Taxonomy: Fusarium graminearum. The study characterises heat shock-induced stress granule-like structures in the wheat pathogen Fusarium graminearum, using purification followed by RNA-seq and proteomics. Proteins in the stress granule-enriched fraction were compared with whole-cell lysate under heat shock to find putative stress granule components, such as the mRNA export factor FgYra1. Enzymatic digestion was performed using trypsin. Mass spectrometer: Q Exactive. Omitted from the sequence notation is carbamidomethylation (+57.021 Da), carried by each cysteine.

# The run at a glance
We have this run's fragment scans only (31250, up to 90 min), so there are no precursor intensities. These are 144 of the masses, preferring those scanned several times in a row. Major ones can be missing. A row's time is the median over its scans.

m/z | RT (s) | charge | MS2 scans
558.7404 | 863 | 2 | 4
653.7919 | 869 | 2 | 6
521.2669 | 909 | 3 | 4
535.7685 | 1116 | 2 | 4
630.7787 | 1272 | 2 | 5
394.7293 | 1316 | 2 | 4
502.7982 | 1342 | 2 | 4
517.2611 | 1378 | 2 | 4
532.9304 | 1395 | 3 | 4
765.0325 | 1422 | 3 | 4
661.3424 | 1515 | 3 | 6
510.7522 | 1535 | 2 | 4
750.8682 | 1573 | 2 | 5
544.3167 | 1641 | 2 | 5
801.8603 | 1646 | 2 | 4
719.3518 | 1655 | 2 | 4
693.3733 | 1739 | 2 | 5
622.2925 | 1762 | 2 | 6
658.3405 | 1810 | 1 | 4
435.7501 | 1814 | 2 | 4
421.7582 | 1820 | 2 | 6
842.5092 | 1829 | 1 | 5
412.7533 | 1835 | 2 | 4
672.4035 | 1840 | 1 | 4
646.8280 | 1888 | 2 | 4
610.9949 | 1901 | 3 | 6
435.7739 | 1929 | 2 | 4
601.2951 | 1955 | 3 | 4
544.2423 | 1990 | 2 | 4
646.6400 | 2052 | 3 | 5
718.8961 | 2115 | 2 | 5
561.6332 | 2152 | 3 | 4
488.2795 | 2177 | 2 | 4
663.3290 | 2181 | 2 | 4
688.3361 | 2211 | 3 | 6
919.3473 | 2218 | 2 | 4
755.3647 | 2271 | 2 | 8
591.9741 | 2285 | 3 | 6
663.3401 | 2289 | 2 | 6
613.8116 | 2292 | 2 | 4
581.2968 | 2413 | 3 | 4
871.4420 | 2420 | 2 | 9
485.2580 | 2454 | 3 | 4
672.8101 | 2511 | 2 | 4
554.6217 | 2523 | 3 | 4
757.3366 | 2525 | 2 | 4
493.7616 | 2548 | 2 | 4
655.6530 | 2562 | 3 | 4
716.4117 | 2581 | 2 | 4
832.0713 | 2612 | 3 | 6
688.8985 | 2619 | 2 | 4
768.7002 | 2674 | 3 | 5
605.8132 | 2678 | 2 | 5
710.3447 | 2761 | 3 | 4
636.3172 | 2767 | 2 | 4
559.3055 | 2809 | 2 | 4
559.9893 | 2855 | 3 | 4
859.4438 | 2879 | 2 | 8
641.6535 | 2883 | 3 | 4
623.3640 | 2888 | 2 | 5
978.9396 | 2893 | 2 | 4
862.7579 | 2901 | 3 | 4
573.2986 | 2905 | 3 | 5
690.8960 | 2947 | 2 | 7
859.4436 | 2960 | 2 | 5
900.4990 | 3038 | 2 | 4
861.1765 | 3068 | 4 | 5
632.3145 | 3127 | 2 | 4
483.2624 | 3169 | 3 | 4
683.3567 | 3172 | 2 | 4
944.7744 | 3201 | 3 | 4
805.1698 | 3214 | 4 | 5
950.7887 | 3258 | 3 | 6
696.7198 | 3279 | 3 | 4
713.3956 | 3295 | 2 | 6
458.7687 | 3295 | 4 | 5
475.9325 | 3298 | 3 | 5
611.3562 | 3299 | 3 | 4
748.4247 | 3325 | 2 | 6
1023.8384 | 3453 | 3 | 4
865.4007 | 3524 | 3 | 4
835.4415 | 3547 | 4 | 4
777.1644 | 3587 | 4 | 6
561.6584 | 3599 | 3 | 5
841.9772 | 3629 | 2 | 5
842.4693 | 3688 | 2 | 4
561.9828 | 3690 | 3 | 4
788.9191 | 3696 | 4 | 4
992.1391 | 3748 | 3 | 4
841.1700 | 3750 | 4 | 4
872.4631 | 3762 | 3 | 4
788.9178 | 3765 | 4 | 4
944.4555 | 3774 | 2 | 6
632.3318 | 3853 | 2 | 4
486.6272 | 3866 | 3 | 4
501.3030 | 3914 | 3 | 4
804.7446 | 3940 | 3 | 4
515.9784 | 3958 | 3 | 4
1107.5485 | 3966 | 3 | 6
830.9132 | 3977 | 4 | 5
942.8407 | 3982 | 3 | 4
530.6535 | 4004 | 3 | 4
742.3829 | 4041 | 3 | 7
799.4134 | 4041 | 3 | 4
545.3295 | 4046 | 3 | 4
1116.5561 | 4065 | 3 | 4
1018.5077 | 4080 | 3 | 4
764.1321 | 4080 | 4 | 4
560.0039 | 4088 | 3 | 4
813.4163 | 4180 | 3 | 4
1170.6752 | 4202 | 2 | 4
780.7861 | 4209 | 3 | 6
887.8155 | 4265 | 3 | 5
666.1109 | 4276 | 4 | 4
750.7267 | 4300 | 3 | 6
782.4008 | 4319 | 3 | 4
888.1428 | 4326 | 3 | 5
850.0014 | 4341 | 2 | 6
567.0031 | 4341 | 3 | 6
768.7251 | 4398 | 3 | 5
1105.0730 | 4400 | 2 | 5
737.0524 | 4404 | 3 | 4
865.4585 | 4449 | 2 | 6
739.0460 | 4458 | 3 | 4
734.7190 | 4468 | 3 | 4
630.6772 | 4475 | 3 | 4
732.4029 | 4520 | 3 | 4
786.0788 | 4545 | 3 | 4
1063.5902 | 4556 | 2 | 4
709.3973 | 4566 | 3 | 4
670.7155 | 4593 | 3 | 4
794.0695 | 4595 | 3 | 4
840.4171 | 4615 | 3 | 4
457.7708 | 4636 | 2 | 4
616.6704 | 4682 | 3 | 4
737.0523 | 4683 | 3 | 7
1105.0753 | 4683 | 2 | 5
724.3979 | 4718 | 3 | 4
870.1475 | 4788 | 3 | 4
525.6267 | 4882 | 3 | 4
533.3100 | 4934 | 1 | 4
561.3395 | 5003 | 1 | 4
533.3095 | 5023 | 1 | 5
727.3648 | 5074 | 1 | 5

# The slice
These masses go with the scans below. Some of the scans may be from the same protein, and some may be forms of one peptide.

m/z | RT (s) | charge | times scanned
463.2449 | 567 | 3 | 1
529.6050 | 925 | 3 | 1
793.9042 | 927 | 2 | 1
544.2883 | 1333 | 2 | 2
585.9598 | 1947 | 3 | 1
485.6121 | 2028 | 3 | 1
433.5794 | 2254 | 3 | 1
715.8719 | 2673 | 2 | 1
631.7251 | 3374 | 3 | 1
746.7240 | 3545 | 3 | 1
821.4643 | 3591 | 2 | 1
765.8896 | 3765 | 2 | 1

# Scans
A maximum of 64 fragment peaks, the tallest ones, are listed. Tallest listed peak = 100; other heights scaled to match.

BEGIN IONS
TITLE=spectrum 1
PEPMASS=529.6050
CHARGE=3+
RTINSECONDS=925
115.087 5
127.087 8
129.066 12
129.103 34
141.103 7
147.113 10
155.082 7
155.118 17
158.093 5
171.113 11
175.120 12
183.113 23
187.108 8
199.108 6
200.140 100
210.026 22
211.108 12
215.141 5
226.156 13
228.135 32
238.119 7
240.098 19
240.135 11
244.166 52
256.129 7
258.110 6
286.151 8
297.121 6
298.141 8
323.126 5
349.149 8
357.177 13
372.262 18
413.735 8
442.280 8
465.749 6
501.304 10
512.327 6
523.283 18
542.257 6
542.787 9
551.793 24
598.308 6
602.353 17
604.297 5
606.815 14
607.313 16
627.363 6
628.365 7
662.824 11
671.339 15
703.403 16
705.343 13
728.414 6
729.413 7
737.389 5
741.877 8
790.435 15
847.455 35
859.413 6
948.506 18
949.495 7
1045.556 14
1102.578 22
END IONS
Hits:
  NLEQGPTGSTTEKPK (confident)
Source protein: FK506-binding protein 4 (FPR4, Q4INZ9, Gibberella zeae)
Marked peaks: 127.087 -> internal GP-CO, 129.103 -> y1-H2O, 147.113 -> y1, 155.082 -> internal GP, 171.113 -> internal PT-CO, 199.108 -> internal PT, 200.140 -> a2, 211.108 -> b2-NH3, 226.156 -> y2-H2O, 228.135 -> b2, 238.119 -> internal GPT-H2O, 240.098 -> internal EQ-H2O, 244.166 -> y2, 256.129 -> internal GPT, 258.110 -> internal EQ, 357.177 -> b3, 372.262 -> y3, 465.749 -> y9-H2O²⁺, 501.304 -> y4, 523.283 -> y10²⁺, 542.257 -> b5, 542.787 -> y11-H2O²⁺, 551.793 -> y11²⁺, 602.353 -> y5, 606.815 -> y12-H2O²⁺, 607.313 -> y12-NH3²⁺, 671.339 -> y13-H2O²⁺, 703.403 -> y6, 790.435 -> y7, 847.455 -> y8, 948.506 -> y9, 1045.556 -> y10, 1102.578 -> y11

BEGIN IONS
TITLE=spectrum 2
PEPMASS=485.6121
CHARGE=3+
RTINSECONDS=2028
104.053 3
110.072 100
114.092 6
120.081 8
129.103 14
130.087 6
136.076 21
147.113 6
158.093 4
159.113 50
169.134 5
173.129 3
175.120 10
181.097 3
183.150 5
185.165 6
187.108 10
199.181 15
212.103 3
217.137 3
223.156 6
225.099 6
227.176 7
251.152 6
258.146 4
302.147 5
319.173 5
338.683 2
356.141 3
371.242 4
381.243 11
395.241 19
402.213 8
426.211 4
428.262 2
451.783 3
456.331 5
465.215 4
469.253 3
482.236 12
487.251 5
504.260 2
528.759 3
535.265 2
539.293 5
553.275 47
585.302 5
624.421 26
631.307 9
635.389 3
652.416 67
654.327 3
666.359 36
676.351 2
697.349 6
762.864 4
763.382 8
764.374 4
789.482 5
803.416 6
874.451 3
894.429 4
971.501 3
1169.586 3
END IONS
Hits:
  RLTIPAHLAYGSR (confident)
Source protein: FK506-binding protein 4 (FPR4, Q4INZ9, Gibberella zeae)
Marked peaks: 110.072 -> imm. H, 136.076 -> imm. Y, 158.093 -> y1-NH3, 175.120 -> y1, 223.156 -> internal HL-CO, 251.152 -> internal HL, 302.147 -> y3-NH3, 319.173 -> y3, 371.242 -> b3, 395.241 -> b7²⁺, 402.213 -> y7²⁺, 451.783 -> b8²⁺, 465.215 -> y4-NH3, 482.236 -> y4, 535.265 -> y5-H2O, 553.275 -> y5, 624.421 -> a6, 635.389 -> b6-NH3, 652.416 -> b6, 666.359 -> y6, 789.482 -> b7, 803.416 -> y7, 874.451 -> y8, 971.501 -> y9

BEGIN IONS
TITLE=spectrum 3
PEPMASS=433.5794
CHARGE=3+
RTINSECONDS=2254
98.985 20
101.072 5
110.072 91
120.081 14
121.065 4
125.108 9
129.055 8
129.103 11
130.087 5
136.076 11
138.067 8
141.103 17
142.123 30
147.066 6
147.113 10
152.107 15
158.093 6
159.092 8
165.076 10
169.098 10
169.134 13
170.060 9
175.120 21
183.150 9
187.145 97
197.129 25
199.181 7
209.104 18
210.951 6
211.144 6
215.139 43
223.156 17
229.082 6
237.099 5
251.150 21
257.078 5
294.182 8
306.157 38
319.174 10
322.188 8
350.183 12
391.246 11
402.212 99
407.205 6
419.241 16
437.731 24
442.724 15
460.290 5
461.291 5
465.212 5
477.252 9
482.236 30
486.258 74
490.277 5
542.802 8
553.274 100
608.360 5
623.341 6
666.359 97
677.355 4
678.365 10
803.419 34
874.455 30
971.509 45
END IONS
Compared with scan 2, this peptide measures about 156.10 Da lighter. Shared peaks include that scan's y3, y4, y5, y6, y7, y7²⁺, y8 and y9. Shifted by that mass: scan 2's b3 to 215.139 (b2 here).
Hits:
  LTIPAHLAYGSR (confident)
Source protein: FK506-binding protein 4 (FPR4, Q4INZ9, Gibberella zeae)
Marked peaks: 110.072 -> imm. H, 136.076 -> imm. Y, 141.103 -> internal PA-CO, 158.093 -> y1-NH3, 169.098 -> internal PA, 175.120 -> y1, 183.150 -> internal IP-CO, 187.145 -> a2, 197.129 -> b2-H2O, 209.104 -> internal AH, 211.144 -> internal IP, 215.139 -> b2, 223.156 -> internal HL-CO, 251.150 -> internal HL, 306.157 -> internal PAH, 319.174 -> y3, 322.188 -> internal AHL, 402.212 -> y7²⁺, 419.241 -> internal IPAH, 437.731 -> y8²⁺, 465.212 -> y4-NH3, 477.252 -> y9-H2O²⁺, 482.236 -> y4, 486.258 -> y9²⁺, 490.277 -> internal PAHLA, 542.802 -> y10²⁺, 553.274 -> y5, 666.359 -> y6, 803.419 -> y7, 874.455 -> y8, 971.509 -> y9

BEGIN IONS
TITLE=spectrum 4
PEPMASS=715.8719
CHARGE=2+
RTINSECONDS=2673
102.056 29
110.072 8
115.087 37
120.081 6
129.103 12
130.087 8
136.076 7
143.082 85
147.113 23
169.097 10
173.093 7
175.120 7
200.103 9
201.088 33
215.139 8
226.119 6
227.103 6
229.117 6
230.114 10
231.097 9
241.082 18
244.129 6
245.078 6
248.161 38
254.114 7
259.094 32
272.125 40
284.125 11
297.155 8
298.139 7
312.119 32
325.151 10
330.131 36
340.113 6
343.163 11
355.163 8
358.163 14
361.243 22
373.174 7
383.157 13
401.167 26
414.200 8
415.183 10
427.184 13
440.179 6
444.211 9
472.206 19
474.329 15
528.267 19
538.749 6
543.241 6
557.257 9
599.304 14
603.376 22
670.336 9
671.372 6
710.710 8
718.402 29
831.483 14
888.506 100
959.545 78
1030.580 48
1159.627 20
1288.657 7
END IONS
Hits:
  AAEEAAGLDELITK (confident)
Source protein: FK506-binding protein 4 (FPR4, Q4INZ9, Gibberella zeae)
Marked peaks: 102.056 -> imm. E, 115.087 -> a2, 129.103 -> y1-H2O, 130.087 -> y1-NH3, 143.082 -> b2, 147.113 -> y1, 173.093 -> internal AE-CO, 200.103 -> internal AAG, 201.088 -> internal AE, 215.139 -> internal IT, 229.117 -> internal LD, 231.097 -> internal EE-CO, 241.082 -> internal EE-H2O, 244.129 -> a3, 245.078 -> internal DE, 248.161 -> y2, 254.114 -> b3-H2O, 259.094 -> internal EE, 272.125 -> b3, 312.119 -> internal AEE-H2O, 330.131 -> internal AEE, 358.163 -> internal LDE, 361.243 -> y3, 373.174 -> a4, 383.157 -> b4-H2O, 401.167 -> b4, 415.183 -> internal GLDE, 444.211 -> a5, 472.206 -> b5, 474.329 -> y4, 543.241 -> b6, 603.376 -> y5, 718.402 -> y6, 831.483 -> y7, 888.506 -> y8, 959.545 -> y9, 1030.580 -> y10, 1159.627 -> y11, 1288.657 -> y12

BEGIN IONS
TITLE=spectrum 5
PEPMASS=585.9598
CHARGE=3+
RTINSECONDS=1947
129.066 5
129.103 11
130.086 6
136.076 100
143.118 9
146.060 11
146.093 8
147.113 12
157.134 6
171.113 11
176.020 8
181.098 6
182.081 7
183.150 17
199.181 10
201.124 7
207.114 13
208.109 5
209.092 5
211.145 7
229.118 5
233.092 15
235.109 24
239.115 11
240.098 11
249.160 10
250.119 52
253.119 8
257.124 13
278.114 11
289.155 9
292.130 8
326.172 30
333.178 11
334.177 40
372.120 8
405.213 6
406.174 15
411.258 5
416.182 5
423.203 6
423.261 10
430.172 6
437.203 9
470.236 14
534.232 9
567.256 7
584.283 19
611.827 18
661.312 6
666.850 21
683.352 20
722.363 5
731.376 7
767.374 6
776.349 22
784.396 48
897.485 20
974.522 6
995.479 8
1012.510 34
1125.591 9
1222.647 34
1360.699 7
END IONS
Hits:
  NYQQPLDITVNHGEK (confident)
Source protein: FK506-binding protein 4 (FPR4, Q4INZ9, Gibberella zeae)
Marked peaks: 129.103 -> y1-H2O, 130.086 -> y1-NH3, 136.076 -> imm. Y, 147.113 -> y1, 183.150 -> internal PL-CO, 201.124 -> internal TV, 211.145 -> internal PL, 229.118 -> internal LD, 250.119 -> a2, 257.124 -> internal QQ, 278.114 -> b2, 292.130 -> internal YQ, 326.172 -> internal PLD, 333.178 -> y3, 406.174 -> b3, 470.236 -> y4, 534.232 -> b4, 567.256 -> y5-NH3, 584.283 -> y5, 611.827 -> y11²⁺, 666.850 -> y12-H2O²⁺, 683.352 -> y6, 731.376 -> y13-NH3²⁺, 767.374 -> y7-NH3, 784.396 -> y7, 897.485 -> y8, 995.479 -> y9-NH3, 1012.510 -> y9, 1125.591 -> y10, 1222.647 -> y11

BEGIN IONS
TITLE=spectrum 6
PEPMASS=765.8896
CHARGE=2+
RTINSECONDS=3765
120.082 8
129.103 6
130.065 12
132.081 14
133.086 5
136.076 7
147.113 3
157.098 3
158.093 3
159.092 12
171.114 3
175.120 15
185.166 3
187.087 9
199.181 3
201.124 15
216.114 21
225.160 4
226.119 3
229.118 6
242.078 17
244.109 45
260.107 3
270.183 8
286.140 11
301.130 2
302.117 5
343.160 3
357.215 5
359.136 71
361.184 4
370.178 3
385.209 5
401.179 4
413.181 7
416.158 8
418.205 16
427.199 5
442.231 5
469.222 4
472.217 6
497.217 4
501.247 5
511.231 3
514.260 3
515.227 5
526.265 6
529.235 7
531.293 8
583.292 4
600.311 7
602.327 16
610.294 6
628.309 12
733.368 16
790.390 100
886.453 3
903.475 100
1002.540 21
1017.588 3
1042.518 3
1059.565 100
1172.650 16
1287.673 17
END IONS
Hits:
  GWDIGVIGMAIGGER (confident)
Source protein: FK506-binding protein 4 (FPR4, Q4INZ9, Gibberella zeae)
Marked peaks: 129.103 -> internal GV-CO, 157.098 -> internal GV, 158.093 -> y1-NH3, 159.092 -> imm. W, 171.114 -> internal IG, 175.120 -> y1, 201.124 -> internal DI-CO, 216.114 -> a2, 229.118 -> internal DI, 244.109 -> b2, 260.107 -> internal GMA, 270.183 -> internal IGV, 286.140 -> internal DIG, 302.117 -> internal WD, 359.136 -> b3, 361.184 -> y3, 385.209 -> internal DIGV, 401.179 -> y4-NH3, 418.205 -> y4, 472.217 -> b4, 511.231 -> b5-H2O, 514.260 -> y5-NH3, 531.293 -> y5, 602.327 -> y6, 610.294 -> b6-H2O, 628.309 -> b6, 733.368 -> y7, 790.390 -> y8, 886.453 -> y9-NH3, 903.475 -> y9, 1002.540 -> y10, 1059.565 -> y11, 1172.650 -> y12, 1287.673 -> y13

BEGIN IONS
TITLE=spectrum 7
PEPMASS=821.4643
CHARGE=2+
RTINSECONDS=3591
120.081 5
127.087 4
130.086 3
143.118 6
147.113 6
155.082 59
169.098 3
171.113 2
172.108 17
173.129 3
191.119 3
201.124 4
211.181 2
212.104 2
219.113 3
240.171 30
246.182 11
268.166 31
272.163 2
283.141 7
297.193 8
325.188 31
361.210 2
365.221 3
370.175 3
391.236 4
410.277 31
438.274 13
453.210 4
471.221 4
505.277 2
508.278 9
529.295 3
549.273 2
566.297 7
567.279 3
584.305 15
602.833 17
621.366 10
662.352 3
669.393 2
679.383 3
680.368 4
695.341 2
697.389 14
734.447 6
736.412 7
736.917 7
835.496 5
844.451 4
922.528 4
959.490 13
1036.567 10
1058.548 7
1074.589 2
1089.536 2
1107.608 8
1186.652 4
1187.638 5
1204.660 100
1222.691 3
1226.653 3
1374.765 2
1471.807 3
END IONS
Hits:
  GLPGIPANSTLIFDVK (confident)
Source protein: FK506-binding protein 4 (FPR4, Q4INZ9, Gibberella zeae)
Marked peaks: 120.081 -> imm. F, 127.087 -> internal PG-CO, 130.086 -> y1-NH3, 143.118 -> a2, 147.113 -> y1, 155.082 -> internal PG, 169.098 -> internal PA, 171.113 -> b2, 240.171 -> a3, 246.182 -> y2, 268.166 -> b3, 283.141 -> internal PAN, 297.193 -> a4, 325.188 -> b4, 361.210 -> y3, 365.221 -> internal PGIP, 370.175 -> internal PANS, 410.277 -> a5, 438.274 -> b5, 471.221 -> internal PANST, 508.278 -> y4, 584.305 -> internal PANSTL, 602.833 -> y11²⁺, 621.366 -> y5, 734.447 -> y6, 736.412 -> y14²⁺, 736.917 -> y14²⁺ iso1, 835.496 -> y7, 922.528 -> y8, 1036.567 -> y9, 1107.608 -> y10, 1186.652 -> y11-H2O, 1187.638 -> y11-NH3, 1204.660 -> y11, 1374.765 -> y13, 1471.807 -> y14

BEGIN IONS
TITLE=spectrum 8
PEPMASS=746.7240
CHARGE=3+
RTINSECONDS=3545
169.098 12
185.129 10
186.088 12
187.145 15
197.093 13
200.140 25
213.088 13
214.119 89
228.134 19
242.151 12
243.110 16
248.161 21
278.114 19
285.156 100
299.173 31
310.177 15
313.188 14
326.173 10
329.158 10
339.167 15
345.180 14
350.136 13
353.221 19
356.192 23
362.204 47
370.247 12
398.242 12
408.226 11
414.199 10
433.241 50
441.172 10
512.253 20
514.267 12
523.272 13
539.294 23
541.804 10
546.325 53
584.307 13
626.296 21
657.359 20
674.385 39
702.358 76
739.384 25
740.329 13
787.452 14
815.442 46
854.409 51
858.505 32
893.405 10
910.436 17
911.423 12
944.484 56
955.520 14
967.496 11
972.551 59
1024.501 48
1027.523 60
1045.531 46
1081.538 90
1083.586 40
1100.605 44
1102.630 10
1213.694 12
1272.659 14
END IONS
Hits: none found

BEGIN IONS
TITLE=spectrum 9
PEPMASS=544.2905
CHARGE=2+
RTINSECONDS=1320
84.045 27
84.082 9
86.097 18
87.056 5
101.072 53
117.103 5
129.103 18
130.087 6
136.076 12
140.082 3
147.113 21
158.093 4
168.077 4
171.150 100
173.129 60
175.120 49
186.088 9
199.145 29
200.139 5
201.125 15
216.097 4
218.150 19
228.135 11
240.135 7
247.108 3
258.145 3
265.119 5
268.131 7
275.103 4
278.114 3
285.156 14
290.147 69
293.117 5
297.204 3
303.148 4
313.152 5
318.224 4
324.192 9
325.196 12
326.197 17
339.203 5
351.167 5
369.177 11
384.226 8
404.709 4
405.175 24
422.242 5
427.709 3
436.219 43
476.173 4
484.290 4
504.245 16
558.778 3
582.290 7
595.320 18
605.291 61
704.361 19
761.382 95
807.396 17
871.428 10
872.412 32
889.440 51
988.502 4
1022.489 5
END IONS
Hits:
  VVQGVTVDDR (confident)
Source protein: FK506-binding protein 4 (FPR4, Q4INZ9, Gibberella zeae)
Marked peaks: 84.045 -> imm. Q-NH3, 101.072 -> imm. Q, 158.093 -> y1-NH3, 171.150 -> a2, 173.129 -> internal VT-CO, 175.120 -> y1, 186.088 -> internal QG, 199.145 -> b2, 200.139 -> internal VQ-CO, 201.125 -> internal VT, 228.135 -> internal VQ, 240.135 -> internal GVT-H2O, 258.145 -> internal GVT, 285.156 -> internal VQG, 290.147 -> y2, 303.148 -> y5²⁺, 384.226 -> b4, 405.175 -> y3, 436.219 -> y8-H2O²⁺, 504.245 -> y4, 605.291 -> y5, 704.361 -> y6, 761.382 -> y7, 871.428 -> y8-H2O, 872.412 -> y8-NH3, 889.440 -> y8, 988.502 -> y9

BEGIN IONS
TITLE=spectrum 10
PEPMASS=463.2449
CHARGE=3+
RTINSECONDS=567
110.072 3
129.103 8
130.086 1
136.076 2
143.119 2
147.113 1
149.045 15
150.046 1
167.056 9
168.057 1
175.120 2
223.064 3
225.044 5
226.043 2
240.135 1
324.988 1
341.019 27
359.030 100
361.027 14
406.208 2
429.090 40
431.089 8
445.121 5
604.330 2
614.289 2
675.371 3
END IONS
Hits:
  NNKGEAVAAEEKK (fairly confident)
Source protein: FK506-binding protein 4 (FPR4, Q4INZ9, Gibberella zeae)
Marked peaks: 129.103 -> y1-H2O, 130.086 -> y1-NH3, 147.113 -> y1, 604.330 -> y5, 614.289 -> b6, 675.371 -> y6

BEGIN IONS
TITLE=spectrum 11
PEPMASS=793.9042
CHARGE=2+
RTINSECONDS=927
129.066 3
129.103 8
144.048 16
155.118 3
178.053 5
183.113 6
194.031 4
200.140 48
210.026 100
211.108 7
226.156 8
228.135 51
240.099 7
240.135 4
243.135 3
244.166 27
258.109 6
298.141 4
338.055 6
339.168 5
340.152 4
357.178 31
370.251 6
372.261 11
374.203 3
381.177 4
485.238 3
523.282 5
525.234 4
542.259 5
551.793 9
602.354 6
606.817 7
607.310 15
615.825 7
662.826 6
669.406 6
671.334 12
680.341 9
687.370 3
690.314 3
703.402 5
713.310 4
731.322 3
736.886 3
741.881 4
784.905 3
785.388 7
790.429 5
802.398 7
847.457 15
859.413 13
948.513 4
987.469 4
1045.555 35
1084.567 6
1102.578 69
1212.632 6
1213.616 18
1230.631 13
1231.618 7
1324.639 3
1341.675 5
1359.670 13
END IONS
The same neutral mass as scan 1, at another charge and at about the same time. Recurring here: that scan's y6, y7, y8, y9, y10, y10²⁺, y11 and y11²⁺.
Hits:
  NLEQGPTGSTTEKPK (confident)
Source protein: FK506-binding protein 4 (FPR4, Q4INZ9, Gibberella zeae)
Marked peaks: 129.103 -> y1-H2O, 200.140 -> a2, 211.108 -> b2-NH3, 226.156 -> y2-H2O, 228.135 -> b2, 240.099 -> internal EQ-H2O, 243.135 -> internal LE, 244.166 -> y2, 258.109 -> internal EQ, 339.168 -> b3-H2O, 340.152 -> b3-NH3, 357.178 -> b3, 372.261 -> y3, 485.238 -> b4, 523.282 -> y10²⁺, 525.234 -> b5-NH3, 542.259 -> b5, 551.793 -> y11²⁺, 602.354 -> y5, 606.817 -> y12-H2O²⁺, 607.310 -> y12-NH3²⁺, 615.825 -> y12²⁺, 671.334 -> y13-H2O²⁺, 680.341 -> y13²⁺, 703.402 -> y6, 736.886 -> y14²⁺, 784.905 -> prec-H2O²⁺, 785.388 -> prec-NH3²⁺, 790.429 -> y7, 847.457 -> y8, 948.513 -> y9, 1045.555 -> y10, 1084.567 -> y11-H2O, 1102.578 -> y11, 1212.632 -> y12-H2O, 1213.616 -> y12-NH3, 1230.631 -> y12, 1341.675 -> y13-H2O, 1359.670 -> y13

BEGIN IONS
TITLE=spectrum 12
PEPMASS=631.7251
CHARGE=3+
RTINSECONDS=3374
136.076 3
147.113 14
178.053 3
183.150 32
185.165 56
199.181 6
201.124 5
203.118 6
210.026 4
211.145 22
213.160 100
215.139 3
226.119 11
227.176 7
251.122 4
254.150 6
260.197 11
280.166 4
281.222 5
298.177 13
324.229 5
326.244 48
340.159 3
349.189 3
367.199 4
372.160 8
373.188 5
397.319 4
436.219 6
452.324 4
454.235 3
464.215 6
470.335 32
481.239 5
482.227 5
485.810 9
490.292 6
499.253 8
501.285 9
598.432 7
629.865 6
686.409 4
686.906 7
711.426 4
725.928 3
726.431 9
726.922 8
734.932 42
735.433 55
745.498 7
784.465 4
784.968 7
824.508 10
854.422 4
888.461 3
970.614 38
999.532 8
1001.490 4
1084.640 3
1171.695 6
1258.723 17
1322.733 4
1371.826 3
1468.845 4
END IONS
Hits:
  VLLVPLSSNPQFKPLLK (confident)
Source protein: glycine--tRNA ligase (FUG_LOCUS245028, A0A4E9DGJ7, Gibberella zeae)
Marked peaks: 147.113 -> y1, 183.150 -> internal PL-CO, 185.165 -> a2, 199.181 -> internal LL-CO, 201.124 -> internal LS, 211.145 -> internal PL, 213.160 -> b2, 226.119 -> internal PQ, 227.176 -> internal LL, 260.197 -> y2, 280.166 -> internal PLS-H2O, 298.177 -> internal PLS, 324.229 -> internal PLL, 326.244 -> b3, 373.188 -> internal PQF, 452.324 -> y4-H2O, 470.335 -> y4, 485.810 -> y8²⁺, 499.253 -> internal PLSSN, 501.285 -> internal PQFK, 598.432 -> y5, 629.865 -> y11²⁺, 686.409 -> y12²⁺, 725.928 -> y13-H2O²⁺, 734.932 -> y13²⁺, 735.433 -> y13²⁺ iso1, 745.498 -> y6, 784.465 -> y14²⁺, 784.968 -> y14²⁺ iso1, 970.614 -> y8, 1084.640 -> y9, 1171.695 -> y10, 1258.723 -> y11, 1468.845 -> y13

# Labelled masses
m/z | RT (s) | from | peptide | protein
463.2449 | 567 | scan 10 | NNKGEAVAAEEKK | FPR4
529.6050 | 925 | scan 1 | NLEQGPTGSTTEKPK | FPR4
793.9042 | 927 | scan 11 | NLEQGPTGSTTEKPK | FPR4
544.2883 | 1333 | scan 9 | VVQGVTVDDR | FPR4
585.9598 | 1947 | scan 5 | NYQQPLDITVNHGEK | FPR4
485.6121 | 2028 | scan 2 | RLTIPAHLAYGSR | FPR4
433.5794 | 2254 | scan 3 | LTIPAHLAYGSR | FPR4
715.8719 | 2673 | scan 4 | AAEEAAGLDELITK | FPR4
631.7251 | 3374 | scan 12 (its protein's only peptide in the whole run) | VLLVPLSSNPQFKPLLK | glycine--tRNA ligase (A0A4E9DGJ7) (rests on one peptide)
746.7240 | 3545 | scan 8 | not assigned | -
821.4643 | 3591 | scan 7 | GLPGIPANSTLIFDVK | FPR4
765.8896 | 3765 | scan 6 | GWDIGVIGMAIGGER | FPR4

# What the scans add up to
- Scans 1, 2, 3, 4, 5, 6, 7, 9, 10 and 11: 9 peptides of FK506-binding protein 4 (FPR4, Q4INZ9, Gibberella zeae). These scans cover residues 210-224, 312-325, 340-352, 362-376, 389-398 and 447-490 of its 495 residues.